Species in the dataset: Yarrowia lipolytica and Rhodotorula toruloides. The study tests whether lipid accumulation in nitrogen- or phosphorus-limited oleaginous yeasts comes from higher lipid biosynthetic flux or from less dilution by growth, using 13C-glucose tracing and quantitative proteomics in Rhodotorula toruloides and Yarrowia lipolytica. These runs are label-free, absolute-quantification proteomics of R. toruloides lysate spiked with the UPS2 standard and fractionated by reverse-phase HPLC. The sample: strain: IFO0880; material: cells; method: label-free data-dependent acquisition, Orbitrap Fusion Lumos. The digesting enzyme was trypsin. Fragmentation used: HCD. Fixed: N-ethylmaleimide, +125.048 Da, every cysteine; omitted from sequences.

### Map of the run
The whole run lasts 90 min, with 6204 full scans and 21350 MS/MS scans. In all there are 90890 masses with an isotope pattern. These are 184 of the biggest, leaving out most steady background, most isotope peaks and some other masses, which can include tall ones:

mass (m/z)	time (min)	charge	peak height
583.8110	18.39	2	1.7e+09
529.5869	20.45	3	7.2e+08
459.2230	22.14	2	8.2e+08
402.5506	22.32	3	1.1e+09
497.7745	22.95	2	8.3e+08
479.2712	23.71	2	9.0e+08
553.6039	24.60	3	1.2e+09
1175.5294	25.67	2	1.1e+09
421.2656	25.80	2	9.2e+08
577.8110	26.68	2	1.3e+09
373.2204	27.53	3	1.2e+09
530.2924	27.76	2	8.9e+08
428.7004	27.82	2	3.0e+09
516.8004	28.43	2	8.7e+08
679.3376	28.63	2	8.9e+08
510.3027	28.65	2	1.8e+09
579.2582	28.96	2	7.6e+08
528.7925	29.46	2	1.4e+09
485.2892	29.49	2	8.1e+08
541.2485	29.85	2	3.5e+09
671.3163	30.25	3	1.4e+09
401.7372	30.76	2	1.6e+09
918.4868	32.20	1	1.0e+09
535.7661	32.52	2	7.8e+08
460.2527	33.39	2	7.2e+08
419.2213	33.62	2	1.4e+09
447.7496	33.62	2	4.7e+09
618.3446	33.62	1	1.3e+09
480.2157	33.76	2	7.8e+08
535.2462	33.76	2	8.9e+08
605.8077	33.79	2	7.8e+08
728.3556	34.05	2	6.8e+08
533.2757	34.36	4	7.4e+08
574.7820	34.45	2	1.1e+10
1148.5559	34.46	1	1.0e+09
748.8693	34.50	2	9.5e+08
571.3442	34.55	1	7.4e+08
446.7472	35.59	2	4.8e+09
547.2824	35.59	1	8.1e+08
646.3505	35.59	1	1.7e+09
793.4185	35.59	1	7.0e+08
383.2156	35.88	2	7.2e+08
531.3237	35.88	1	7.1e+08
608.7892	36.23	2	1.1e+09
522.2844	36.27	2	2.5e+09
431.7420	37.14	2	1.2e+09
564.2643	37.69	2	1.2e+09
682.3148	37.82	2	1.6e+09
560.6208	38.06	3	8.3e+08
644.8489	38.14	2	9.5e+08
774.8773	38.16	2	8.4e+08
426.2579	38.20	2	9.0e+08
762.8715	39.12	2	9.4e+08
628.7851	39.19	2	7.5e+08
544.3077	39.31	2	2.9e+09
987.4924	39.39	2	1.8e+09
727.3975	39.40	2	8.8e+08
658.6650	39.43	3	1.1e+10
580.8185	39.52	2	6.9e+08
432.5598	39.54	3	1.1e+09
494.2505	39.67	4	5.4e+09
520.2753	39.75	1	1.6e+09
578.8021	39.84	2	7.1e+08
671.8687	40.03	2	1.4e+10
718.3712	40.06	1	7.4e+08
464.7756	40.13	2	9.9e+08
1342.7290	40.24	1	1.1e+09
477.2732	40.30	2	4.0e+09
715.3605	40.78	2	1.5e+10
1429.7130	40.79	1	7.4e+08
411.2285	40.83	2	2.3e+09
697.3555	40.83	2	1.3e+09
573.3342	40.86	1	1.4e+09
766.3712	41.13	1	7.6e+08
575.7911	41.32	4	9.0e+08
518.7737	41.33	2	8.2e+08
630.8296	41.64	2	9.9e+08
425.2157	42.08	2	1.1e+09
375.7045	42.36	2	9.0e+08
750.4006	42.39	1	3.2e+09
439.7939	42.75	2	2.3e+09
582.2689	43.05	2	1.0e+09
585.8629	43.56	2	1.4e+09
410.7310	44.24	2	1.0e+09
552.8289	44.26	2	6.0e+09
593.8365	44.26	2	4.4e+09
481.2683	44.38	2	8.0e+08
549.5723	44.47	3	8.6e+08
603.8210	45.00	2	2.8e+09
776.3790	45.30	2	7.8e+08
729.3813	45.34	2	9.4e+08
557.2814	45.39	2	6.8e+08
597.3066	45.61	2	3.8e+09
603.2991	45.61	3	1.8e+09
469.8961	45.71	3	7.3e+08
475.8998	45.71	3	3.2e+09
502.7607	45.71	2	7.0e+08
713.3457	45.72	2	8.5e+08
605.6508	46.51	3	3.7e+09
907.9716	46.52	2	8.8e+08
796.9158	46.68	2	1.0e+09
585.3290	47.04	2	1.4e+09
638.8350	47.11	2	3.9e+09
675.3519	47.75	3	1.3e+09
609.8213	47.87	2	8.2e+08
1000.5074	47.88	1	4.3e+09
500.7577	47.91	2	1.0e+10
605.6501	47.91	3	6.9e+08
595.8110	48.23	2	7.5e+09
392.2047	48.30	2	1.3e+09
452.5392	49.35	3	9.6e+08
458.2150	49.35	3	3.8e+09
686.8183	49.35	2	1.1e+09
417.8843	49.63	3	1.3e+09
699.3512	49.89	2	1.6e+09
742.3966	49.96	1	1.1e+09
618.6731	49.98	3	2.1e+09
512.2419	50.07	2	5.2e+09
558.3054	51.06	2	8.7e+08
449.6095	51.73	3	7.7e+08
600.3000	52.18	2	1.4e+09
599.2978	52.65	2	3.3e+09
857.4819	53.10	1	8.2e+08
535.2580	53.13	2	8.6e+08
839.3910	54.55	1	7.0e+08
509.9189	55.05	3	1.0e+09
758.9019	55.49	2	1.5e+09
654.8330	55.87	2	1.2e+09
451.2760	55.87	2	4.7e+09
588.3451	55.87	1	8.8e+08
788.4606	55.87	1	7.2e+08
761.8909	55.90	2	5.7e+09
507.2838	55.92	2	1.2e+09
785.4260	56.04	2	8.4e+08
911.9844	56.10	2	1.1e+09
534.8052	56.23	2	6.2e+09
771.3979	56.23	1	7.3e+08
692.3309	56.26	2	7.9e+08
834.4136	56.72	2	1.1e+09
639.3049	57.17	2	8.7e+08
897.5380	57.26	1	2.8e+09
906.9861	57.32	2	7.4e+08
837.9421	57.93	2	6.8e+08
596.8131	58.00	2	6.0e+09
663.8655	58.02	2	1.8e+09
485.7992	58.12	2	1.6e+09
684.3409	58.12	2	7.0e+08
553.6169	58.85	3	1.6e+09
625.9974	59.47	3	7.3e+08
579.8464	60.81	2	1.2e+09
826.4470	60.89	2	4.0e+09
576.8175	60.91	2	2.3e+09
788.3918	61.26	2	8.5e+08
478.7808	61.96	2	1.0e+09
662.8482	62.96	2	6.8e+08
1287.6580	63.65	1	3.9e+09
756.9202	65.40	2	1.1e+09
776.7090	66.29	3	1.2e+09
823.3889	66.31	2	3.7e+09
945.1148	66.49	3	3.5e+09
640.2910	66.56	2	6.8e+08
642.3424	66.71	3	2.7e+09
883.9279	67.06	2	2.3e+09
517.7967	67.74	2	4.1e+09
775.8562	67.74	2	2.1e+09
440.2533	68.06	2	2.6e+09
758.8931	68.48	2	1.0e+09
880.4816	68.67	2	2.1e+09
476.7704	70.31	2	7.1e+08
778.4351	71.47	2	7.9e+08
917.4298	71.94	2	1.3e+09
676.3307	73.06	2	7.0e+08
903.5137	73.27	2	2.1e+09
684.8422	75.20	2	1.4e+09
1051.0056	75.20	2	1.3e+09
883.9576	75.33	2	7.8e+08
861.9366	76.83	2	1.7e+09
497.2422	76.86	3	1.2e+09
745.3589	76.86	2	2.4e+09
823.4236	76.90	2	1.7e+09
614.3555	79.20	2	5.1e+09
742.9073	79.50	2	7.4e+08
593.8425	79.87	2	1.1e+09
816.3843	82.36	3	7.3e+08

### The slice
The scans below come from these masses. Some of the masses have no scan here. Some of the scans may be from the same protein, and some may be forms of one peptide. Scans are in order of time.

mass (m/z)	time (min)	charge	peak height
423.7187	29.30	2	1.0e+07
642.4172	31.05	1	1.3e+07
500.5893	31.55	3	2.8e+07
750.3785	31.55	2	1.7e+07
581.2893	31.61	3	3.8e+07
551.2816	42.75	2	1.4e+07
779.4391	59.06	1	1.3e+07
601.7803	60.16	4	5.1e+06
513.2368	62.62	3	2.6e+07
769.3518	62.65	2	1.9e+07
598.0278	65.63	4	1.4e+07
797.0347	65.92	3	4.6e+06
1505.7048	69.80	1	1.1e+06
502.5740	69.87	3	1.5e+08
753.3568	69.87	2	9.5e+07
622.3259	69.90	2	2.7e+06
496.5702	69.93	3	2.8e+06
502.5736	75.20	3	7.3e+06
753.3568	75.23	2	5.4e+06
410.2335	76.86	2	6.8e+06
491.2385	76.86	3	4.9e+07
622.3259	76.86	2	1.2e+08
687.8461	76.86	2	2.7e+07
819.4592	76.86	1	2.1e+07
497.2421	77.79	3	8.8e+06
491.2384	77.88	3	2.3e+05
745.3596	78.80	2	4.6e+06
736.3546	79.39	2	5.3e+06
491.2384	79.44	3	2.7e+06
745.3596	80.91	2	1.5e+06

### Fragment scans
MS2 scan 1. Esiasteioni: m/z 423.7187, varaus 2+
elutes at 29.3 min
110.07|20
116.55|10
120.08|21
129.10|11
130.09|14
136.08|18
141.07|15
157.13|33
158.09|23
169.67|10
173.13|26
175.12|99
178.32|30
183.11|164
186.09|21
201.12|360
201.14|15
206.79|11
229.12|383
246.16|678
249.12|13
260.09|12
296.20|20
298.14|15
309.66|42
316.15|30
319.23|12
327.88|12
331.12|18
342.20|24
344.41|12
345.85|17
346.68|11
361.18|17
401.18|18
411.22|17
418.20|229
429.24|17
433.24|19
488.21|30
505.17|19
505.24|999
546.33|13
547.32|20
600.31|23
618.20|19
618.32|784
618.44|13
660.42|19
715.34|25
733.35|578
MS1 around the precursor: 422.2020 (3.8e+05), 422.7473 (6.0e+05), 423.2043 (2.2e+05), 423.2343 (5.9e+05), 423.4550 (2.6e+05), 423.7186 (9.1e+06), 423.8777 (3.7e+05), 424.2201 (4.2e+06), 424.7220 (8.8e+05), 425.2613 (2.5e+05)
Putative peptide: LDISGDAR
ID confidence: 99%
Alternatives: none
From: non-chaperonin molecular chaperone ATPase (FGENESH: predicted gene_9.267, A0A0K3CKS4)
Ions assigned:
y1-NH3+: 158.09
y1+: 175.12
a2+: 201.12
b2+: 229.12
y2+: 246.16
int(SGD): 260.09
int(DIS-H2O): 298.14
y6++: 309.66
int(DIS): 316.15
int(SGDA): 331.12
b3+: 342.20
y3+: 361.18
y4-NH3+: 401.18
b4-H2O+: 411.22
y4+: 418.20
b4+: 429.24
y5-NH3+: 488.21
y5+: 505.24
y6-H2O+: 600.31
y6+: 618.32
y7-H2O+: 715.34
y7+: 733.35

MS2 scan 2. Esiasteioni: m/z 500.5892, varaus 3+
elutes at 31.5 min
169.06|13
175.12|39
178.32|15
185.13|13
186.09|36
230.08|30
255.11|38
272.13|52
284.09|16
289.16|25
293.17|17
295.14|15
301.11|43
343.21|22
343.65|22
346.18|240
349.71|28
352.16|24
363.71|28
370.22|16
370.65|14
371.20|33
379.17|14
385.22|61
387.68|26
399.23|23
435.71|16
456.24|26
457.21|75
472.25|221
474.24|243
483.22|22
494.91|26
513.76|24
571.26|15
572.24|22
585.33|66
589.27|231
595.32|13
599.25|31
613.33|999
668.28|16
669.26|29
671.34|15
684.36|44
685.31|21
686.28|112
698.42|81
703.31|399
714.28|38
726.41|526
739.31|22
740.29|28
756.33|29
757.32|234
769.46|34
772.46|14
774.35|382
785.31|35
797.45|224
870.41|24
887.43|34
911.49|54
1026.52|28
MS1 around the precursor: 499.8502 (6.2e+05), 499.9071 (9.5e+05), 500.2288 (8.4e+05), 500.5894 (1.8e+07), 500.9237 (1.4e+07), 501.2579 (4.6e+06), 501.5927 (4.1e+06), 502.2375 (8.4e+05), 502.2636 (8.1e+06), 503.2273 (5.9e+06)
Putative peptide: DRVEIIANDQGNR
ID confidence: 99%
Alternatives: none
From: non-chaperonin molecular chaperone ATPase (FGENESH: predicted gene_9.267, A0A0K3CKS4)
Ions assigned:
y1+: 175.12
int(IA): 185.13
int(AN): 186.09
int(ND): 230.08
b2-NH3+: 255.11
b2+: 272.13
y2+: 289.16
y5++: 295.14
int(AND): 301.11
a3+: 343.21
y6-NH3++: 343.65
y3+: 346.18
y6++: 352.16
b6++: 363.71
b3+: 371.20
y7-NH3++: 379.17
int(RVE): 385.22
y7++: 387.68
b7++: 399.23
y8-NH3++: 435.71
y4-NH3+: 457.21
y4+: 474.24
b4-NH3+: 483.22
prec-NH3+++: 494.91
b9++: 513.76
y5-NH3+: 572.24
a5+: 585.33
y5+: 589.27
b5-H2O+: 595.32
b5+: 613.33
y6-NH3+: 686.28
a6+: 698.42
y6+: 703.31
b6+: 726.41
y7-H2O+: 756.33
y7-NH3+: 757.32
a7+: 769.46
y7+: 774.35
b7+: 797.45
y8-NH3+: 870.41
y8+: 887.43
b8+: 911.49
b9+: 1026.52

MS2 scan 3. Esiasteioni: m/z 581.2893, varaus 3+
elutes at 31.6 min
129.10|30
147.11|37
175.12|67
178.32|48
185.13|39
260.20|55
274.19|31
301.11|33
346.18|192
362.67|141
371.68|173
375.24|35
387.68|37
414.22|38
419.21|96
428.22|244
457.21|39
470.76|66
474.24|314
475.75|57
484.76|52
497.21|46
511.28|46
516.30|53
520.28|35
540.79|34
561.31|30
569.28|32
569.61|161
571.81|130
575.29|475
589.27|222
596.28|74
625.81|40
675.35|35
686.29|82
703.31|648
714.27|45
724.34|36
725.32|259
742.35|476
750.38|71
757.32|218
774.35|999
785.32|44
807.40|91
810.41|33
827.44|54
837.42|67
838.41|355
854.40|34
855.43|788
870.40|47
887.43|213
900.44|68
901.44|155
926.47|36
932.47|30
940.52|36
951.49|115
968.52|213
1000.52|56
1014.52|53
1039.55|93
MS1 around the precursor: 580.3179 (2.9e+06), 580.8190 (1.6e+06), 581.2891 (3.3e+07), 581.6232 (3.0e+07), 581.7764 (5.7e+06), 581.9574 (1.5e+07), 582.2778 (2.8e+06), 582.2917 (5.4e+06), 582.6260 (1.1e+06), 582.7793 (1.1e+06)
Against scan 2, the neutral mass is about 242.10 Da heavier. The peaks in common include that scan's y1+, y3+, y4+, y5+, y6+, y7+, y7++ and y8+. Shifted by that mass, divided by the ion's charge: that scan's b5+ to 855.43 (b7+ here), b6+ to 968.52 (b8+ here), b6++ to 484.76 (b8++ here), b7+ to 1039.55 (b9+ here), b7++ to 520.28 (b9++ here).
Putative peptide: QNDRVEIIANDQGNR
ID confidence: 99%
Alternatives: none
From: non-chaperonin molecular chaperone ATPase (FGENESH: predicted gene_9.267, A0A0K3CKS4)
Ions assigned:
y1+: 175.12
int(IA): 185.13
int(AND): 301.11
y3+: 346.18
b6-H2O++: 362.67
b6++: 371.68
y7++: 387.68
b7-H2O++: 419.21
b7++: 428.22
y4-NH3+: 457.21
y4+: 474.24
b8-H2O++: 475.75
b8++: 484.76
b4-NH3+: 497.21
b9-H2O++: 511.28
b9++: 520.28
prec-H2O+++: 575.29
y5+: 589.27
b5-NH3+: 596.28
b11-H2O++: 625.81
y6-NH3+: 686.29
y6+: 703.31
b6-H2O+: 724.34
b6-NH3+: 725.32
b6+: 742.35
y13++: 750.38
y7-NH3+: 757.32
y7+: 774.35
y14++: 807.40
a7+: 827.44
b7-H2O+: 837.42
b7-NH3+: 838.41
b7+: 855.43
y8-NH3+: 870.40
y8+: 887.43
a8+: 940.52
b8-NH3+: 951.49
b8+: 968.52
y9+: 1000.52
b9+: 1039.55

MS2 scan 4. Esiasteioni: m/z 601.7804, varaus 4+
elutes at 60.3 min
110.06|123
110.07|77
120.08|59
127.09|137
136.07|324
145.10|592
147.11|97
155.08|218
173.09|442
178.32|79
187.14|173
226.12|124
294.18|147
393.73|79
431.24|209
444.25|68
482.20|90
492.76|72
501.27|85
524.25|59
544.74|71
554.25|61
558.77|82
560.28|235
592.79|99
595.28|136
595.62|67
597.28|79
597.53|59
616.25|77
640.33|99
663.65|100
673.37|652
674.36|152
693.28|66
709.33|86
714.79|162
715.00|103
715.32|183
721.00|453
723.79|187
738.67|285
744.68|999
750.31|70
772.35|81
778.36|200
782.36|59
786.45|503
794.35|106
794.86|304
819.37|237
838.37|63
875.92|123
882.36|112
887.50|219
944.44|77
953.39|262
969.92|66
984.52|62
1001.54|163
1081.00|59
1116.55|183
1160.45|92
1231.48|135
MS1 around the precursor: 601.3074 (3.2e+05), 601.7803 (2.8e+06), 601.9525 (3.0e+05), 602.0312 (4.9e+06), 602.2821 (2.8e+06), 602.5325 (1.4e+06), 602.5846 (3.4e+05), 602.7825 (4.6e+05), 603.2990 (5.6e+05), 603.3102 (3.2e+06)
Putative peptide: no reliable match

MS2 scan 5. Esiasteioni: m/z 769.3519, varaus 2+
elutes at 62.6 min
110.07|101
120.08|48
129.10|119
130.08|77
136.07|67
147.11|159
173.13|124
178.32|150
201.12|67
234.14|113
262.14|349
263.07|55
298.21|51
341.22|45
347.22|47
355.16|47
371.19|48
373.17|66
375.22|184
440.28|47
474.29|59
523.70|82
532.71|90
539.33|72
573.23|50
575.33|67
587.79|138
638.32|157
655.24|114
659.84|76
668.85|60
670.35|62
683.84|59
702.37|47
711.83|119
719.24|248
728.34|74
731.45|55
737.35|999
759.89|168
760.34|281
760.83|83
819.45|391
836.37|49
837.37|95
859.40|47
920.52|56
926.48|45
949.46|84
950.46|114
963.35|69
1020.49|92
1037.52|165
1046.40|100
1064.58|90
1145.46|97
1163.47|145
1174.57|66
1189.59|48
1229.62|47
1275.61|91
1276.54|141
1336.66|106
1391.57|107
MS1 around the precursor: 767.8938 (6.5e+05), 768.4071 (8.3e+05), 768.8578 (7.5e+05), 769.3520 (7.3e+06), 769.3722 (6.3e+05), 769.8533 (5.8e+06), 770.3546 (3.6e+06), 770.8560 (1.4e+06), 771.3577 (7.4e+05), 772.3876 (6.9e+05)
Putative peptide: DM(ox)THW(diox)PFTVIDK
ID confidence: 90%
Alternatives: none
From: non-chaperonin molecular chaperone ATPase (FGENESH: predicted gene_9.267, A0A0K3CKS4)
Ions assigned:
immonium H: 110.07
immonium F: 120.08
y1-H2O+: 129.10
y1-NH3+: 130.08
y1+: 147.11
int(TV-CO): 173.13
int(TV): 201.12
y2+: 262.14
b2+: 263.07
y3+: 375.22
y4+: 474.29
b8-H2O++: 523.70
b8++: 532.71
b9-H2O++: 573.23
y5+: 575.33
y9++: 587.79
b5-CH4SO+: 655.24
y11++: 711.83
b5+: 719.24
prec-CH4SO++: 737.35
prec-H2O++: 760.34
prec-NH3++: 760.83
y7+: 819.45
b7+: 963.35
y8-NH3+: 1020.49
y8+: 1037.52
b8-H2O+: 1046.40
b9-H2O+: 1145.46
b9+: 1163.47
y9+: 1174.57
b10+: 1276.54
b11+: 1391.57

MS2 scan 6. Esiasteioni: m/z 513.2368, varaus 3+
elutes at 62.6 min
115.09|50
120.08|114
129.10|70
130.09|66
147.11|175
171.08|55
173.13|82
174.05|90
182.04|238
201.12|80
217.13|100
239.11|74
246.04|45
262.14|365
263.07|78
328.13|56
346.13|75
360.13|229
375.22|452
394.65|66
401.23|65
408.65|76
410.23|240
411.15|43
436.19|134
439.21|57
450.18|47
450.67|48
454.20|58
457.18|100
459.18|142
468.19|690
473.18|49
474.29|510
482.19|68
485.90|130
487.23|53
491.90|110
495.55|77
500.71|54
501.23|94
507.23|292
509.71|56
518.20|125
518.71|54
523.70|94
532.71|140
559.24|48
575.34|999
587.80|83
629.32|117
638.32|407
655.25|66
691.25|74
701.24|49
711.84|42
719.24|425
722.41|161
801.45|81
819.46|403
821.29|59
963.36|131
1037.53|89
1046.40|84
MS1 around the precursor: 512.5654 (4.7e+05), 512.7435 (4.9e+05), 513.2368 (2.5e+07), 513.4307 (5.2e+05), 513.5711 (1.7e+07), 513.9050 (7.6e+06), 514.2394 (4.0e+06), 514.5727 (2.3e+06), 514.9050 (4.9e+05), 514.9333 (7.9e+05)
Same neutral mass as scan 5, at another charge and at about the same time. Recurring here: scan 5's y2+, y3+, y4+, y5+, y7+, y8+, y9++ and y11++.
Putative peptide: DM(ox)THW(diox)PFTVIDK
ID confidence: 90%
Alternatives: none
From: non-chaperonin molecular chaperone ATPase (FGENESH: predicted gene_9.267, A0A0K3CKS4)
Ions assigned:
immonium F: 120.08
y1-H2O+: 129.10
y1-NH3+: 130.09
y1+: 147.11
int(TV-CO): 173.13
int(TV): 201.12
int(TH): 239.11
y2+: 262.14
b2+: 263.07
b5++: 360.13
y3+: 375.22
y7-H2O++: 401.23
b6++: 408.65
y7++: 410.23
int(THW(diox)): 457.18
b7-H2O++: 473.18
y4+: 474.29
b7++: 482.19
prec-CH4SO+++: 491.90
prec-H2O+++: 507.23
b8-H2O++: 523.70
b8++: 532.71
y5+: 575.34
y9++: 587.80
y10-H2O++: 629.32
y10++: 638.32
b5-CH4SO+: 655.25
a5+: 691.25
b5-H2O+: 701.24
y11++: 711.84
b5+: 719.24
y6+: 722.41
y7-H2O+: 801.45
y7+: 819.46
b7+: 963.36
y8+: 1037.53
b8-H2O+: 1046.40

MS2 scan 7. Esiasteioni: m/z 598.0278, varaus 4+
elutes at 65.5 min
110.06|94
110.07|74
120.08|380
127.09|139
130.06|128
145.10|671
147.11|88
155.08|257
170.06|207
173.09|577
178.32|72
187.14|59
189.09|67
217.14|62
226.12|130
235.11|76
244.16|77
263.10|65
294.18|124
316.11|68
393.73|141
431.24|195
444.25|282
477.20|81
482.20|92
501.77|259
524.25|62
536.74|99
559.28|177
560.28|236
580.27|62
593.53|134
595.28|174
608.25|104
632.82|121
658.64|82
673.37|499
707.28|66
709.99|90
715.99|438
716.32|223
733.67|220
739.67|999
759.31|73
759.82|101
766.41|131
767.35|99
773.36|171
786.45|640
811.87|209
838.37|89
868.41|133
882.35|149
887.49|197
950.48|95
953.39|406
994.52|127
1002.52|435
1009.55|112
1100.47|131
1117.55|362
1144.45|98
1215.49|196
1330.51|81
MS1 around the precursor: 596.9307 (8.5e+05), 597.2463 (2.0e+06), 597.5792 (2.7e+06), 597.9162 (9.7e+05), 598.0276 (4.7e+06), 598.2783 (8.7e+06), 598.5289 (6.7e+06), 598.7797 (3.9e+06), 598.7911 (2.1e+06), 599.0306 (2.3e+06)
Putative peptide: ATAGDTHLGGEDFDN(deam)TLLEHFK
ID confidence: 99%
Alternatives: none
From: non-chaperonin molecular chaperone ATPase (FGENESH: predicted gene_9.267, A0A0K3CKS4)
Ions assigned:
immonium H: 110.07
immonium F: 120.08
a2+: 145.10
y1+: 147.11
b2-H2O+: 155.08
b2+: 173.09
b3-H2O+: 226.12
int(DF-CO): 235.11
int(DF): 263.10
y2+: 294.18
y6++: 393.73
y3+: 431.24
y7++: 444.25
y8++: 501.77
y9++: 559.28
y4+: 560.28
y21++++: 580.27
prec-H2O++++: 593.53
y10++: 632.82
y17+++: 658.64
y5+: 673.37
y19+++: 715.99
y20+++: 739.67
y21+++: 773.36
y6+: 786.45
y14++: 811.87
y15++: 868.41
y7+: 887.49
y8+: 1002.52
y9+: 1117.55

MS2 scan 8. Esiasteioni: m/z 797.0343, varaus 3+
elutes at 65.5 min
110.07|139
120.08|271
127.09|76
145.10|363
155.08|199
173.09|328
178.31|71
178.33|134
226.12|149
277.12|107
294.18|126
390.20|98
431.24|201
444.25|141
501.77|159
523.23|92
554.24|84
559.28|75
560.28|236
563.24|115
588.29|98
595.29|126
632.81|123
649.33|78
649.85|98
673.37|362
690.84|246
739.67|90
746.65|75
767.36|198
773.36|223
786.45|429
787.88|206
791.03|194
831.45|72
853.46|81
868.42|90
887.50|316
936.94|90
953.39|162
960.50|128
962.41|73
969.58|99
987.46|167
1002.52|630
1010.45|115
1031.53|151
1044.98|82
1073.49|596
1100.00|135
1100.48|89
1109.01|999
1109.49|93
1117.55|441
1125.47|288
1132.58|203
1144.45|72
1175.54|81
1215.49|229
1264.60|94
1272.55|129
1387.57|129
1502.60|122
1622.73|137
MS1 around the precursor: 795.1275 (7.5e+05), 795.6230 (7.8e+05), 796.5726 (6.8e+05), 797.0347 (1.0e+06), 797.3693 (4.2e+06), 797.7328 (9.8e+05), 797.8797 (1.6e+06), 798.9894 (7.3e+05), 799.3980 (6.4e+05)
Same neutral mass as scan 7, at another charge and at about the same time. Recurring here: scan 7's y8+, y8++, y9+, y9++, y10++, y15++, y20+++ and y21+++.
Putative peptide: ATAGDTHLGGEDFDN(deam)TLLEHFK
ID confidence: 99%
Alternatives: none
From: non-chaperonin molecular chaperone ATPase (FGENESH: predicted gene_9.267, A0A0K3CKS4)
Ions assigned:
immonium H: 110.07
immonium F: 120.08
a2+: 145.10
b2-H2O+: 155.08
b2+: 173.09
b3-H2O+: 226.12
y2+: 294.18
y3+: 431.24
y7++: 444.25
y8++: 501.77
b12-H2O++: 554.24
y9++: 559.28
y4+: 560.28
b12++: 563.24
y10++: 632.81
y5+: 673.37
y20+++: 739.67
b8+: 767.36
y21+++: 773.36
y6+: 786.45
prec-H2O+++: 791.03
y15++: 868.42
y7+: 887.50
y16++: 936.94
y17++: 987.46
y8+: 1002.52
b11+: 1010.45
y18++: 1044.98
y19++: 1073.49
y20-H2O++: 1100.00
y20-NH3++: 1100.48
y20++: 1109.01
y9+: 1117.55
b12+: 1125.47
b13+: 1272.55
b14+: 1387.57
b15+: 1502.60
y14+: 1622.73

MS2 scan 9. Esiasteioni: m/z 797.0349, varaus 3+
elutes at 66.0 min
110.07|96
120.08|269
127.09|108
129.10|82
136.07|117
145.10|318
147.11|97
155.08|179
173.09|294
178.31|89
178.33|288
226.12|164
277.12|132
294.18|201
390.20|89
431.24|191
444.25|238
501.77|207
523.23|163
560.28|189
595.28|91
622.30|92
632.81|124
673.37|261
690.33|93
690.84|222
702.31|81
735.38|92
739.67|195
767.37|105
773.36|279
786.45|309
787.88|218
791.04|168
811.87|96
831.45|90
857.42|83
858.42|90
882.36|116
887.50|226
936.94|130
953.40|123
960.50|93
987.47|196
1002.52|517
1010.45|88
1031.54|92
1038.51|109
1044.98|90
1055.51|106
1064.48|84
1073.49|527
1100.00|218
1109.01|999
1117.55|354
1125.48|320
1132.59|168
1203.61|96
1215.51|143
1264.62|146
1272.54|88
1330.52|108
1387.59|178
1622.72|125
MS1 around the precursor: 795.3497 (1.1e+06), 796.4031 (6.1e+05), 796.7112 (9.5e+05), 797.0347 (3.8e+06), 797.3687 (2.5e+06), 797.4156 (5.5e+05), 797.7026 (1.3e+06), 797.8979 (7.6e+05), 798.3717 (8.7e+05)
Same neutral mass as scan 7, at another charge and at about the same time. Shared peaks include scan 7's y7++, y8+, y8++, y9+, y10++, y14++, y20+++ and y21+++.
Putative peptide: ATAGDTHLGGEDFDN(deam)TLLEHFK
ID confidence: 99%
Alternatives: none
From: non-chaperonin molecular chaperone ATPase (FGENESH: predicted gene_9.267, A0A0K3CKS4)
Ions assigned:
immonium H: 110.07
immonium F: 120.08
y1-H2O+: 129.10
a2+: 145.10
y1+: 147.11
b2-H2O+: 155.08
b2+: 173.09
b3-H2O+: 226.12
y2+: 294.18
y3+: 431.24
y7++: 444.25
y8++: 501.77
y4+: 560.28
y10++: 632.81
y5+: 673.37
y11++: 690.33
y20+++: 739.67
b8+: 767.37
y21+++: 773.36
y6+: 786.45
prec-H2O+++: 791.04
y14++: 811.87
y7+: 887.50
y16++: 936.94
y17++: 987.47
y8+: 1002.52
b11+: 1010.45
y18++: 1044.98
y19-H2O++: 1064.48
y19++: 1073.49
y20-H2O++: 1100.00
y20++: 1109.01
y9+: 1117.55
b12+: 1125.48
y10+: 1264.62
b13+: 1272.54
b14+: 1387.59
y14+: 1622.72

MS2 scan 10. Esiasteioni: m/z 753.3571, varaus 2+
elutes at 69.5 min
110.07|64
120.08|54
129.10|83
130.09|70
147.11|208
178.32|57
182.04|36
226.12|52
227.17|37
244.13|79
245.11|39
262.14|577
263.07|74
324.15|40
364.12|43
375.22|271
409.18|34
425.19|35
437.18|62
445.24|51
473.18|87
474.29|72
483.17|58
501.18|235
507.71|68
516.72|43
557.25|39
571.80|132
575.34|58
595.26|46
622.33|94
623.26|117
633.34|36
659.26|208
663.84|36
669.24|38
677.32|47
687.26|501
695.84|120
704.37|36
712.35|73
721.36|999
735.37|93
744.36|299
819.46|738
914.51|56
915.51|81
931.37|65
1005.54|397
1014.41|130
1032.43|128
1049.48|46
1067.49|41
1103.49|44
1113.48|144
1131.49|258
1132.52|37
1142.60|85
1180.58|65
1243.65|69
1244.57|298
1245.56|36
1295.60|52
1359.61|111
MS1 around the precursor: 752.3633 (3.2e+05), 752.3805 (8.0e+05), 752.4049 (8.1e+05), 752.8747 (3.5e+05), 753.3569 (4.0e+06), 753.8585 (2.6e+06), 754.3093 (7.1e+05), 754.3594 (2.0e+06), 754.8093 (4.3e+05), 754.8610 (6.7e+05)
Compared with scan 6, this peptide measures about 31.99 Da lighter. Shared peaks include scan 6's b2+, y1+, y2+, y3+, y4+, y5+ and y7+. Shifted by that mass, divided by the ion's charge: that scan's b5+ to 687.26, b7+ to 931.37, b8++ to 516.72, y8+ to 1005.54, y9++ to 571.80.
Putative peptide: DM(ox)THWPFTVIDK
ID confidence: 99%
Alternatives: none
From: non-chaperonin molecular chaperone ATPase (FGENESH: predicted gene_9.267, A0A0K3CKS4)
Ions assigned:
immonium H: 110.07
immonium F: 120.08
y1-H2O+: 129.10
y1-NH3+: 130.09
y1+: 147.11
y2-H2O+: 244.13
y2-NH3+: 245.11
y2+: 262.14
b2+: 263.07
int(HW): 324.15
b3+: 364.12
y3+: 375.22
int(THW): 425.19
b4-CH4SO+: 437.18
int(PFTV): 445.24
a4+: 473.18
y4+: 474.29
b4-H2O+: 483.17
b4+: 501.18
b8-H2O++: 507.71
b8++: 516.72
b9-H2O++: 557.25
y9++: 571.80
y5+: 575.34
y10++: 622.33
b5-CH4SO+: 623.26
a5+: 659.26
y11-CH4SO++: 663.84
b5-H2O+: 669.24
b5+: 687.26
y11++: 695.84
prec-CH4SO++: 721.36
prec-H2O++: 744.36
y7+: 819.46
b7+: 931.37
y8+: 1005.54
b8-H2O+: 1014.41
b8+: 1032.43
b9-CH4SO+: 1067.49
a9+: 1103.49
b9-H2O+: 1113.48
b9+: 1131.49
y9+: 1142.60
b10-CH4SO+: 1180.58
y10+: 1243.65
b10+: 1244.57
b11-CH4SO+: 1295.60
b11+: 1359.61

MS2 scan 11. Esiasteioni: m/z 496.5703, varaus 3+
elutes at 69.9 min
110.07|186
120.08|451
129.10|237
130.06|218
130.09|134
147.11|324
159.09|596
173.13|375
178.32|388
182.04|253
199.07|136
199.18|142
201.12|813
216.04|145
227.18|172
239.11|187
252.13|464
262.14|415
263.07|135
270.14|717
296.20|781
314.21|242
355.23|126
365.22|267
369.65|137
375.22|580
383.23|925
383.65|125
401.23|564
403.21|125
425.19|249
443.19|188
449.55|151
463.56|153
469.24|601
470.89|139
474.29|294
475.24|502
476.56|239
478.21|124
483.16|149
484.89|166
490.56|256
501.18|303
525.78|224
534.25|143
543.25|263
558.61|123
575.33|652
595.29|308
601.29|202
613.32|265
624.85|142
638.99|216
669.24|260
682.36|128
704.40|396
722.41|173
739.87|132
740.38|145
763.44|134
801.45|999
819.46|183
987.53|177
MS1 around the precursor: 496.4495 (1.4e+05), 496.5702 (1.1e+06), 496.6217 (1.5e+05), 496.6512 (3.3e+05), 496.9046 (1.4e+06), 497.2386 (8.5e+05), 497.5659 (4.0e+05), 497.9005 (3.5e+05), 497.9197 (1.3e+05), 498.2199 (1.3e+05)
Putative peptide: none found

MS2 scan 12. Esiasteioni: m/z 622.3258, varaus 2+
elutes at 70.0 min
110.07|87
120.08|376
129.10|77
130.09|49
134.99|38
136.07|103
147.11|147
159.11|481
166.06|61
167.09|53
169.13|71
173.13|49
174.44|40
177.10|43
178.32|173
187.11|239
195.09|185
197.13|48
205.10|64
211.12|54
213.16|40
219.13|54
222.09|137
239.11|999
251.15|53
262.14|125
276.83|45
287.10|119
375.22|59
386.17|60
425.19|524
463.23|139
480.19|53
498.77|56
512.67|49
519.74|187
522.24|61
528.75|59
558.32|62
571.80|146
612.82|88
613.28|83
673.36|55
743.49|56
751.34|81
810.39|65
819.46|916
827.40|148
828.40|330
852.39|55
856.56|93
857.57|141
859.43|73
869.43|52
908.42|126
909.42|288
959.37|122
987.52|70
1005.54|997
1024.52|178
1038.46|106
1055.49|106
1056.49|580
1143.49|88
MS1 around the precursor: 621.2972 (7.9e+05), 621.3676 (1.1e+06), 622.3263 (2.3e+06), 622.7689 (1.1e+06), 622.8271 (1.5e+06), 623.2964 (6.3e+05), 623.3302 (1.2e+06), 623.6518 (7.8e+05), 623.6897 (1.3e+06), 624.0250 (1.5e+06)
Compared with scan 10, the neutral mass is about 262.06 Da lighter. The two peak together, so the shorter may have broken off the longer in the ion source. Shared peaks include scan 10's y1+, y2+, y3+, y7+, y8+ and y9++. Shifted by that mass: that scan's b4+ to 239.11 (b2+ here), b5+ to 425.19 (b3+ here), b9+ to 869.43 (b7+ here).
Putative peptide: THWPFTVIDK
ID confidence: 99%
Alternatives: none
From: non-chaperonin molecular chaperone ATPase (FGENESH: predicted gene_9.267, A0A0K3CKS4)
Ions assigned:
immonium H: 110.07
immonium F: 120.08
y1-H2O+: 129.10
y1-NH3+: 130.09
y1+: 147.11
a2+: 211.12
int(VI): 213.16
b2+: 239.11
y2+: 262.14
y3+: 375.22
b3+: 425.19
b4+: 522.24
y5-NH3+: 558.32
y9++: 571.80
y7+: 819.46
b7+: 869.43
y8-H2O+: 987.52
y8+: 1005.54

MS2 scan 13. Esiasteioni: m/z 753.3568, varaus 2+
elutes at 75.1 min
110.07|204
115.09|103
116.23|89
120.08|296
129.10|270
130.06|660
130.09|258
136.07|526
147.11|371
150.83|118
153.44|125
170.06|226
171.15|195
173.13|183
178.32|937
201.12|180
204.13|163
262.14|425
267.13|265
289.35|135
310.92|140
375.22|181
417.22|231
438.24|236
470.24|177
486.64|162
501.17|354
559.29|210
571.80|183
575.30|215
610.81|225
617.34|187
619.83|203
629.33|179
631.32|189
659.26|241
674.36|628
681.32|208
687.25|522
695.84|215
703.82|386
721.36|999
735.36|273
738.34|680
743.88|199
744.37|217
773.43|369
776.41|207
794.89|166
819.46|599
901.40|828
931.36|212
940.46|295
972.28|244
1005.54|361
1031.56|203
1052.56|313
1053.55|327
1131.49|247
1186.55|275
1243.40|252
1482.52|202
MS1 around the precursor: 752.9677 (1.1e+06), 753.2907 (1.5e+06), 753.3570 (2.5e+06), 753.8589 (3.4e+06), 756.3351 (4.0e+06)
Same precursor as scan 10, but 6 min later. Recurring here: scan 10's b9+, y1+, y2+, y3+, y7+, y8+, y9++ and y11++.
Putative peptide: DM(ox)THWPFTVIDK
ID confidence: 99%
Alternatives: none
From: non-chaperonin molecular chaperone ATPase (FGENESH: predicted gene_9.267, A0A0K3CKS4)
Ions assigned:
immonium H: 110.07
immonium F: 120.08
y1-H2O+: 129.10
y1-NH3+: 130.09
y1+: 147.11
y2+: 262.14
y3+: 375.22
b4+: 501.17
y9++: 571.80
a5+: 659.26
b5+: 687.25
y11++: 695.84
prec-CH4SO++: 721.36
y7+: 819.46
b7+: 931.36
y8+: 1005.54
b9+: 1131.49

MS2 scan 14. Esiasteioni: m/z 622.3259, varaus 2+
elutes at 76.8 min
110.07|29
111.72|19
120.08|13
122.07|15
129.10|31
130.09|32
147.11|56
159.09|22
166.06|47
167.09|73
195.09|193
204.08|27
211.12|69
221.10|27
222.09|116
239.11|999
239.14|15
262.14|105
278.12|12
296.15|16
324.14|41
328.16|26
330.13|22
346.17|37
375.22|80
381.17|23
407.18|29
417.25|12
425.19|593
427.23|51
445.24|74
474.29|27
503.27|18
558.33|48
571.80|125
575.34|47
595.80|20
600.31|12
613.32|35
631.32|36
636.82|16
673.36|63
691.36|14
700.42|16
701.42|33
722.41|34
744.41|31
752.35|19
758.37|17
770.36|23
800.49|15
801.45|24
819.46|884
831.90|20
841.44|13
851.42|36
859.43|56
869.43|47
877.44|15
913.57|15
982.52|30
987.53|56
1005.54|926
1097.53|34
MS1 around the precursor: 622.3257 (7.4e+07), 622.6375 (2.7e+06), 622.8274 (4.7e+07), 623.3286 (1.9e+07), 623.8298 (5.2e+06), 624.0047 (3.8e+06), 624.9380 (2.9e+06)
The same precursor as scan 12, but 7 min later. Shared peaks include that scan's b3+, b7+, y1+, y2+, y3+, y7+, y8+ and y9++.
Putative peptide: THWPFTVIDK
ID confidence: 99%
Alternatives: none
From: non-chaperonin molecular chaperone ATPase (FGENESH: predicted gene_9.267, A0A0K3CKS4)
Ions assigned:
immonium H: 110.07
immonium F: 120.08
y1-H2O+: 129.10
y1-NH3+: 130.09
y1+: 147.11
immonium W: 159.09
a2+: 211.12
b2-H2O+: 221.10
b2+: 239.11
y2+: 262.14
int(HW-CO): 296.15
int(HW): 324.14
int(PFT-H2O): 328.16
int(PFT): 346.17
y3+: 375.22
b3-H2O+: 407.18
b3+: 425.19
int(PFTV): 445.24
y4+: 474.29
y8++: 503.27
int(PFTVI): 558.33
y9++: 571.80
y5+: 575.34
prec-H2O++: 613.32
int(PFTVID): 673.36
y6+: 722.41
b6-H2O+: 752.35
b6+: 770.36
y7-H2O+: 801.45
y7+: 819.46
a7+: 841.44
b7-H2O+: 851.42
b7+: 869.43
b8+: 982.52
y8-H2O+: 987.53
y8+: 1005.54
b9+: 1097.53

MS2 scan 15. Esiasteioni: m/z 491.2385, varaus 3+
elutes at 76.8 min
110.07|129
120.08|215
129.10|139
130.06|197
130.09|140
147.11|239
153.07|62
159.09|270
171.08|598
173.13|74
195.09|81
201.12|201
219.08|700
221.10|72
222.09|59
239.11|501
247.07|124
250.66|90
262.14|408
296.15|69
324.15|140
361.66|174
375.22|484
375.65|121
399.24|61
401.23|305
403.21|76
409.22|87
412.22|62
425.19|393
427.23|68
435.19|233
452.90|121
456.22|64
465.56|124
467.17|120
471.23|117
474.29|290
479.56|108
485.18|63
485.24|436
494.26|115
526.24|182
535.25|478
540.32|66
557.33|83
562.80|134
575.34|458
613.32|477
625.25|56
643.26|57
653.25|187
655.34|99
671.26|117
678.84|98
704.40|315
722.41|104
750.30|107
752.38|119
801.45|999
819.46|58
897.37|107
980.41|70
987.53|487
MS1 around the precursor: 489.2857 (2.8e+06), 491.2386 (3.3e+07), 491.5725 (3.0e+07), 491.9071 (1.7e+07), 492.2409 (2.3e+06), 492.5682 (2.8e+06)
Putative peptide: unidentified

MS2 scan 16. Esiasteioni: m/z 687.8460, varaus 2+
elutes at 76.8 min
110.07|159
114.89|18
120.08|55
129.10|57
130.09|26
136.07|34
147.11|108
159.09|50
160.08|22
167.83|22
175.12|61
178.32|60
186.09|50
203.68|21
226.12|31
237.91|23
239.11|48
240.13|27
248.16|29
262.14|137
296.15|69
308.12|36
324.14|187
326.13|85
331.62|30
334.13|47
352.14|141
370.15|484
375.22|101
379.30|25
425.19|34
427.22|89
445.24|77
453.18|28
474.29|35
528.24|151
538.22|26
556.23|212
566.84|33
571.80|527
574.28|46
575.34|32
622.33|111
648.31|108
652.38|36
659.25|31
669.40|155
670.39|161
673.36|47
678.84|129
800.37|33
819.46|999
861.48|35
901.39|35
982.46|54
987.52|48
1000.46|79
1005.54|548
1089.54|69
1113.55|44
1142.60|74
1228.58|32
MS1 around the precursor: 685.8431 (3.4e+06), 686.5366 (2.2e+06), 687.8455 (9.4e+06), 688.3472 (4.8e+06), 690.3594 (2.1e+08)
Compared with scan 14, the neutral mass is about 131.04 Da heavier. The two peak together, so the shorter may have broken off the longer in the ion source. The peaks in common include scan 14's y1+, y2+, y3+, y4+, y5+, y7+, y8+ and y9++. Moved by the same mass: scan 14's b2+ to 370.15 (b3+ here), b3+ to 556.23 (b4+ here), b6+ to 901.39 (b7+ here), b7+ to 1000.46 (b8+ here), b8+ to 1113.55 (b9+ here).
Putative peptide: MTHWPFTVIDK
ID confidence: 99%
Alternatives: none
From: non-chaperonin molecular chaperone ATPase (FGENESH: predicted gene_9.267, A0A0K3CKS4)
Ions assigned:
immonium H: 110.07
immonium F: 120.08
y1-H2O+: 129.10
y1-NH3+: 130.09
y1+: 147.11
immonium W: 159.09
int(TH): 239.11
y2+: 262.14
int(HW-CO): 296.15
int(HW): 324.14
b3-H2O+: 352.14
b3+: 370.15
y3+: 375.22
int(THW): 425.19
int(PFTV): 445.24
y4+: 474.29
a4+: 528.24
b4-H2O+: 538.22
b4+: 556.23
y9++: 571.80
y5+: 575.34
y10++: 622.33
int(PFTVID): 673.36
prec-H2O++: 678.84
y7+: 819.46
b7+: 901.39
b8-H2O+: 982.46
y8-H2O+: 987.52
b8+: 1000.46
y8+: 1005.54
b9+: 1113.55
y9+: 1142.60
b10+: 1228.58

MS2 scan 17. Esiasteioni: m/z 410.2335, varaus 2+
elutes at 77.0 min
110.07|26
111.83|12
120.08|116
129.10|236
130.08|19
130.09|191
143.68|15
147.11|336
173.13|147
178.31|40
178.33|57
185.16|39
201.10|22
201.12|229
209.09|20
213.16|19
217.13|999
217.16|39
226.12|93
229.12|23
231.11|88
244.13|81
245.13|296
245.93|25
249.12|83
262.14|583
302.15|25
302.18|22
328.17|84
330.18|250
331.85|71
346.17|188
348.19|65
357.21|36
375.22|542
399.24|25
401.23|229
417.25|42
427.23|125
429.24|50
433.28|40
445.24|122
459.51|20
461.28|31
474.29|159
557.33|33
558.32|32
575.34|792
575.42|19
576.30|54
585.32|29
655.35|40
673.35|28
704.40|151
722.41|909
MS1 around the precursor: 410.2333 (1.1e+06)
Against scan 12, this peptide measures about 424.18 Da lighter. Shared peaks include scan 12's y1+, y2+ and y3+. Moved by the same mass: scan 12's b7+ to 445.24 (b4+ here).
Putative peptide: PFTVIDK
ID confidence: 99%
Alternatives: none
From: non-chaperonin molecular chaperone ATPase (FGENESH: predicted gene_9.267, A0A0K3CKS4)
Ions assigned:
immonium F: 120.08
y1-H2O+: 129.10
y1-NH3+: 130.09
y1+: 147.11
int(TV-CO): 173.13
int(VI-CO): 185.16
int(TV): 201.12
int(VI): 213.16
a2+: 217.13
int(ID): 229.12
int(FT-H2O): 231.11
y2-H2O+: 244.13
b2+: 245.13
int(FT): 249.12
y2+: 262.14
b3-H2O+: 328.17
int(FTV-H2O): 330.18
b3+: 346.17
int(FTV): 348.19
y3-H2O+: 357.21
y3+: 375.22
prec-H2O++: 401.23
a4+: 417.25
b4-H2O+: 427.23
int(TVID): 429.24
b4+: 445.24
int(FTVI): 461.28
y4+: 474.29
y5-H2O+: 557.33
b5+: 558.32
y5+: 575.34
b6-H2O+: 655.35
b6+: 673.35
y6-H2O+: 704.40
y6+: 722.41

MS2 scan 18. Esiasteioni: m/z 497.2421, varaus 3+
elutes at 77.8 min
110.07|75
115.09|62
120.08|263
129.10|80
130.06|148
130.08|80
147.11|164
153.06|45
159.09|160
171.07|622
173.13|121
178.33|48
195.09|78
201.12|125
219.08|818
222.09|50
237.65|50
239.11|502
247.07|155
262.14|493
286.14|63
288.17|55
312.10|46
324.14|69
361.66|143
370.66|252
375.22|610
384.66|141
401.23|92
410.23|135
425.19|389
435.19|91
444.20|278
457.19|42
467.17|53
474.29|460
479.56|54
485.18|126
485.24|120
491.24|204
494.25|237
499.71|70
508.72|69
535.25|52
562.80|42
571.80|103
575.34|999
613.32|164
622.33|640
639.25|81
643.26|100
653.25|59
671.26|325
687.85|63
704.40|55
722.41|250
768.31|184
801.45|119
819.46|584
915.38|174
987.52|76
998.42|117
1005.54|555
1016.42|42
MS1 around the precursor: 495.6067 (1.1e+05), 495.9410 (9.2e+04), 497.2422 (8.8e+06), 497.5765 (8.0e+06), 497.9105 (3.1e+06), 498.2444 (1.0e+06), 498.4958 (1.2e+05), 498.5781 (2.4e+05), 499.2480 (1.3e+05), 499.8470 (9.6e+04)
Compared with scan 13, the neutral mass is about 15.99 Da lighter. Shared peaks include scan 13's y1+, y2+, y3+, y7+, y8+ and y9++. Moved by the same mass, divided by the ion's charge: that scan's b4+ to 485.18, b5+ to 671.26, b7+ to 915.38, y11++ to 687.85.
Putative peptide: DMTHWPFTVIDK
ID confidence: 99%
Alternatives: none
From: non-chaperonin molecular chaperone ATPase (FGENESH: predicted gene_9.267, A0A0K3CKS4)
Ions assigned:
immonium H: 110.07
immonium F: 120.08
y1-H2O+: 129.10
y1-NH3+: 130.08
y1+: 147.11
immonium W: 159.09
int(TV-CO): 173.13
int(TV): 201.12
a2+: 219.08
y4++: 237.65
int(TH): 239.11
b2+: 247.07
y2+: 262.14
y5++: 288.17
int(HW): 324.14
y3+: 375.22
b6++: 384.66
y7-H2O++: 401.23
y7++: 410.23
int(THW): 425.19
a4+: 457.19
b4-H2O+: 467.17
y4+: 474.29
b4+: 485.18
prec-H2O+++: 491.24
b8-H2O++: 499.71
b8++: 508.72
y9-H2O++: 562.80
y9++: 571.80
y5+: 575.34
y10-H2O++: 613.32
y10++: 622.33
a5+: 643.26
b5-H2O+: 653.25
b5+: 671.26
y11++: 687.85
y6-H2O+: 704.40
y6+: 722.41
b6+: 768.31
y7-H2O+: 801.45
y7+: 819.46
b7+: 915.38
y8-H2O+: 987.52
b8-H2O+: 998.42
y8+: 1005.54
b8+: 1016.42

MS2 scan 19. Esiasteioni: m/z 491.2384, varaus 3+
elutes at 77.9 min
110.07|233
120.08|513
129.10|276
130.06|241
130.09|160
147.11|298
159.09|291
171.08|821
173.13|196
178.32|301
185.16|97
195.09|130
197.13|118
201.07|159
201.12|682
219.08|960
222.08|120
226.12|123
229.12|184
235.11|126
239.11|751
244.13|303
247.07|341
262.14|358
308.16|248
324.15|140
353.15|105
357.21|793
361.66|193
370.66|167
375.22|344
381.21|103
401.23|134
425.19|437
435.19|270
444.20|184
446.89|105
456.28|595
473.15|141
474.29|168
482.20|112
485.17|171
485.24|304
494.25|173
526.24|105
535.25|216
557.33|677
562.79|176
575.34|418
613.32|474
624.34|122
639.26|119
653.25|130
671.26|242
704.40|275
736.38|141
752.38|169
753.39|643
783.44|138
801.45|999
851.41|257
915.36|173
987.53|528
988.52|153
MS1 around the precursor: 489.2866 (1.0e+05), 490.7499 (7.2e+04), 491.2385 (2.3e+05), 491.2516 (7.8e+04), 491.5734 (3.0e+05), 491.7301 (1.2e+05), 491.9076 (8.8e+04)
Putative peptide: unassigned

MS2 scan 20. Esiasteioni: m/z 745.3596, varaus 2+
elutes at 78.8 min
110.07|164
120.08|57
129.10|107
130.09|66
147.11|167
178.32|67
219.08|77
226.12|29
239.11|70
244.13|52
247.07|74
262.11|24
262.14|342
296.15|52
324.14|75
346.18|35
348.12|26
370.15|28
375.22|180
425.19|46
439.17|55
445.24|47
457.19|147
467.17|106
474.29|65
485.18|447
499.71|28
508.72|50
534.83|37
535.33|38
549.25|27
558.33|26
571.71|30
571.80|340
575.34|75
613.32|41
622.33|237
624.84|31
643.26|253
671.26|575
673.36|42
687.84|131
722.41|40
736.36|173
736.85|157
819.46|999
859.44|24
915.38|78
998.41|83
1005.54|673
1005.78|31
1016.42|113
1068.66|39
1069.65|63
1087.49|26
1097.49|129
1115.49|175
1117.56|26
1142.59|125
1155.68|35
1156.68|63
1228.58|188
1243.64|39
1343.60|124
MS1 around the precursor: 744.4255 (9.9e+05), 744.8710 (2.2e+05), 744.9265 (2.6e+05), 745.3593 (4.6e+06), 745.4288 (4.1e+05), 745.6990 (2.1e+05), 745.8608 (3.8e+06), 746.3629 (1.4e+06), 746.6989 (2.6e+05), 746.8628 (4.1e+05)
The same neutral mass as scan 18, in a different charge state. The peaks in common include that scan's y4+, y5+, y6+, y7+, y8+, y9++, y10++ and y11++.
Putative peptide: DMTHWPFTVIDK
ID confidence: 99%
Alternatives: none
From: non-chaperonin molecular chaperone ATPase (FGENESH: predicted gene_9.267, A0A0K3CKS4)
Ions assigned:
immonium H: 110.07
immonium F: 120.08
y1-H2O+: 129.10
y1-NH3+: 130.09
y1+: 147.11
a2+: 219.08
int(TH): 239.11
y2-H2O+: 244.13
b2+: 247.07
y2+: 262.14
int(HW-CO): 296.15
int(HW): 324.14
int(PFT): 346.18
b3+: 348.12
int(MTH): 370.15
y3+: 375.22
int(THW): 425.19
int(PFTV): 445.24
a4+: 457.19
b4-H2O+: 467.17
y4+: 474.29
b4+: 485.18
b8-H2O++: 499.71
b8++: 508.72
y9++: 571.80
y5+: 575.34
y10-H2O++: 613.32
y10++: 622.33
a5+: 643.26
b5+: 671.26
int(PFTVID): 673.36
y11++: 687.84
y6+: 722.41
prec-H2O++: 736.36
prec-NH3++: 736.85
y7+: 819.46
b7+: 915.38
b8-H2O+: 998.41
y8+: 1005.54
b8+: 1016.42
b9-H2O+: 1097.49
b9+: 1115.49
y9+: 1142.59
b10+: 1228.58
y10+: 1243.64
b11+: 1343.60

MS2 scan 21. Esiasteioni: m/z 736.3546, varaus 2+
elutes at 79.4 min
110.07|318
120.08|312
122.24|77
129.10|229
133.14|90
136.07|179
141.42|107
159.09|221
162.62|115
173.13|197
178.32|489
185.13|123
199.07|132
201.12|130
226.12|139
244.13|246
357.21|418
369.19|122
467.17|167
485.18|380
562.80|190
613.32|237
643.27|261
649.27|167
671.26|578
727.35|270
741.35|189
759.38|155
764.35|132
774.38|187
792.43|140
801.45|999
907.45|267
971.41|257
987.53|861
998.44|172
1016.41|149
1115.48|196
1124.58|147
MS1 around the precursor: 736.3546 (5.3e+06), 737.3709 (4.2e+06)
Relative to scan 18, this peptide measures about 18.01 Da lighter. Recurring here: scan 18's b4+, b5+ and b8+. Shifted by that mass, divided by the ion's charge: scan 18's y2+ to 244.13, y3+ to 357.21, y7+ to 801.45, y8+ to 987.53, y9++ to 562.80.
Putative peptide: DMTHWPFTVID(-h2o)K
ID confidence: 90%
Alternatives: none
From: non-chaperonin molecular chaperone ATPase (FGENESH: predicted gene_9.267, A0A0K3CKS4)
Ions assigned:
immonium H: 110.07
immonium F: 120.08
y1-H2O+: 129.10
immonium W: 159.09
int(TV-CO): 173.13
int(TV): 201.12
y2-H2O+: 226.12
y2+: 244.13
y3+: 357.21
b4-H2O+: 467.17
b4+: 485.18
y9++: 562.80
y10++: 613.32
a5+: 643.27
b5+: 671.26
prec-H2O++: 727.35
y7+: 801.45
y8+: 987.53
b8+: 1016.41
b9+: 1115.48
y9+: 1124.58

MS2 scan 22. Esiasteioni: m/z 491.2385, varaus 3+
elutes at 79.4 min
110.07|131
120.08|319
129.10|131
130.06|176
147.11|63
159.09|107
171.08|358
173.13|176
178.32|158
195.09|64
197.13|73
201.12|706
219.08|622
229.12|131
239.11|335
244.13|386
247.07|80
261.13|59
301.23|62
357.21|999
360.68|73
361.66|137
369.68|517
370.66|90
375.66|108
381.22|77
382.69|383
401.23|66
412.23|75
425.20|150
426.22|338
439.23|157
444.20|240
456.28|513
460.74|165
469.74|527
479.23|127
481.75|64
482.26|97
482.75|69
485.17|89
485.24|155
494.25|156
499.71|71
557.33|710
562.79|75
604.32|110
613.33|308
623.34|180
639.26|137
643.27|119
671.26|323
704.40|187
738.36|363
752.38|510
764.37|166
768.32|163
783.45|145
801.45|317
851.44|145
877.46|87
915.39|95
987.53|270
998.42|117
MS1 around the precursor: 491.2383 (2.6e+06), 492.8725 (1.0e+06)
Same neutral mass as scan 21, in a different charge state and at about the same time. Shared peaks include that scan's b5+, y2+, y3+, y7+, y8+, y9++ and y10++.
Putative peptide: DMTHWPFTVID(-h2o)K
ID confidence: 90%
Alternatives: none
From: non-chaperonin molecular chaperone ATPase (FGENESH: predicted gene_9.267, A0A0K3CKS4)
Ions assigned:
immonium H: 110.07
immonium F: 120.08
y1-H2O+: 129.10
y1+: 147.11
immonium W: 159.09
int(TV-CO): 173.13
int(TV): 201.12
a2+: 219.08
int(TH): 239.11
y2+: 244.13
b2+: 247.07
y3+: 357.21
b6-H2O++: 375.66
y7++: 401.23
int(THW): 425.20
y4+: 456.28
prec-H2O+++: 485.24
b8-H2O++: 499.71
y5+: 557.33
y9++: 562.79
y10-H2O++: 604.32
y10++: 613.33
a5+: 643.27
b5+: 671.26
y6+: 704.40
b6+: 768.32
y7-H2O+: 783.45
y7+: 801.45
b7+: 915.39
y8+: 987.53
b8-H2O+: 998.42

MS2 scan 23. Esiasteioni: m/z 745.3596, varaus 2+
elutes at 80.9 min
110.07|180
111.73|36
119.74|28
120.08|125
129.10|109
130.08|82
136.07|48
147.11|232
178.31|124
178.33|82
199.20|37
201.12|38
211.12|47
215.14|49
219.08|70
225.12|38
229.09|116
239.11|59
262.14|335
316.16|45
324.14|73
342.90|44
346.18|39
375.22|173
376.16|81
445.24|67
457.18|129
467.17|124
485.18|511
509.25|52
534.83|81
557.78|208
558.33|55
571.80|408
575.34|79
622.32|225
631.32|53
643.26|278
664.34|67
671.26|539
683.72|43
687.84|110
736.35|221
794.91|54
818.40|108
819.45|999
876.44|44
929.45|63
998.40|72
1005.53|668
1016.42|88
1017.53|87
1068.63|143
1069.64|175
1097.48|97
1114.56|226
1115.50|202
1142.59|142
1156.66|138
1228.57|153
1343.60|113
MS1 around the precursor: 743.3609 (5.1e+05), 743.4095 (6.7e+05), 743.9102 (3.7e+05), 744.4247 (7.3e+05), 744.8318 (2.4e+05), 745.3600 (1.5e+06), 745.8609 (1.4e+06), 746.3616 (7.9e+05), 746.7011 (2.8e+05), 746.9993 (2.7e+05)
The same precursor as scan 20, but 2 min later. Shared peaks include scan 20's y2+, y3+, y7+, y8+, y9+, y9++, y10++ and y11++.
Putative peptide: DMTHWPFTVIDK
ID confidence: 99%
Alternatives: none
From: non-chaperonin molecular chaperone ATPase (FGENESH: predicted gene_9.267, A0A0K3CKS4)
Ions assigned:
immonium H: 110.07
immonium F: 120.08
y1-H2O+: 129.10
y1-NH3+: 130.08
y1+: 147.11
int(TV): 201.12
int(TH-CO): 211.12
a2+: 219.08
int(TH): 239.11
y2+: 262.14
int(HW): 324.14
int(PFT): 346.18
y3+: 375.22
int(PFTV): 445.24
a4+: 457.18
b4-H2O+: 467.17
b4+: 485.18
y9++: 571.80
y10++: 622.32
a5+: 643.26
b5+: 671.26
y11++: 687.84
prec-H2O++: 736.35
y7+: 819.45
y8+: 1005.53
b8+: 1016.42
b9-H2O+: 1097.48
y9+: 1142.59
b10+: 1228.57
b11+: 1343.60

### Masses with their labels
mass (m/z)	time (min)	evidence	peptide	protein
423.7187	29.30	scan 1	LDISGDAR	non-chaperonin molecular chaperone ATPase (A0A0K3CKS4)
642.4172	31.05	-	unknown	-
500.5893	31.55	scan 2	DRVEIIANDQGNR	non-chaperonin molecular chaperone ATPase (A0A0K3CKS4)
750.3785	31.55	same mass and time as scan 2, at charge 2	DRVEIIANDQGNR	non-chaperonin molecular chaperone ATPase (A0A0K3CKS4)
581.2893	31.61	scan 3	QNDRVEIIANDQGNR	non-chaperonin molecular chaperone ATPase (A0A0K3CKS4)
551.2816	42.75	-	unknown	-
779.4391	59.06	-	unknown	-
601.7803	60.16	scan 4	unknown	-
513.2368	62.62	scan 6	DM(ox)THW(diox)PFTVIDK	non-chaperonin molecular chaperone ATPase (A0A0K3CKS4)
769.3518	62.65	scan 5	DM(ox)THW(diox)PFTVIDK	non-chaperonin molecular chaperone ATPase (A0A0K3CKS4)
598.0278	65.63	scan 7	ATAGDTHLGGEDFDN(deam)TLLEHFK	non-chaperonin molecular chaperone ATPase (A0A0K3CKS4)
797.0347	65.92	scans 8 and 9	ATAGDTHLGGEDFDN(deam)TLLEHFK	non-chaperonin molecular chaperone ATPase (A0A0K3CKS4)
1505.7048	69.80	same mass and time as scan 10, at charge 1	DM(ox)THWPFTVIDK	non-chaperonin molecular chaperone ATPase (A0A0K3CKS4)
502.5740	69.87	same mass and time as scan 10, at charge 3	DM(ox)THWPFTVIDK	non-chaperonin molecular chaperone ATPase (A0A0K3CKS4)
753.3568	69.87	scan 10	DM(ox)THWPFTVIDK	non-chaperonin molecular chaperone ATPase (A0A0K3CKS4)
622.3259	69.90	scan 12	THWPFTVIDK	non-chaperonin molecular chaperone ATPase (A0A0K3CKS4)
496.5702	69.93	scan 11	unknown	-
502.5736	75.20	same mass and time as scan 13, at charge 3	DM(ox)THWPFTVIDK	non-chaperonin molecular chaperone ATPase (A0A0K3CKS4)
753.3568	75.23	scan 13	DM(ox)THWPFTVIDK	non-chaperonin molecular chaperone ATPase (A0A0K3CKS4)
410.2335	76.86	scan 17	PFTVIDK	non-chaperonin molecular chaperone ATPase (A0A0K3CKS4)
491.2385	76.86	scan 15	unknown	-
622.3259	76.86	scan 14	THWPFTVIDK	non-chaperonin molecular chaperone ATPase (A0A0K3CKS4)
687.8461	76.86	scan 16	MTHWPFTVIDK	non-chaperonin molecular chaperone ATPase (A0A0K3CKS4)
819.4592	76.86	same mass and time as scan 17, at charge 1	PFTVIDK	non-chaperonin molecular chaperone ATPase (A0A0K3CKS4)
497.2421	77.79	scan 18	DMTHWPFTVIDK	non-chaperonin molecular chaperone ATPase (A0A0K3CKS4)
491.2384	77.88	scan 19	unknown	-
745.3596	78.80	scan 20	DMTHWPFTVIDK	non-chaperonin molecular chaperone ATPase (A0A0K3CKS4)
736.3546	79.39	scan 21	DMTHWPFTVID(-h2o)K	non-chaperonin molecular chaperone ATPase (A0A0K3CKS4)
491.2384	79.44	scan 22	DMTHWPFTVID(-h2o)K	non-chaperonin molecular chaperone ATPase (A0A0K3CKS4)
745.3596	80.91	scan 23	DMTHWPFTVIDK	non-chaperonin molecular chaperone ATPase (A0A0K3CKS4)

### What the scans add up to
- Scans 1, 2, 3, 5, 6, 7, 8, 9, 10, 12, 13, 14, 16, 17, 18, 20, 21, 22 and 23: 8 peptides of non-chaperonin molecular chaperone ATPase (FGENESH: predicted gene_9.267, A0A0K3CKS4). These scans cover residues 39-53, 103-114, 241-262 and 271-278 of its 629 residues.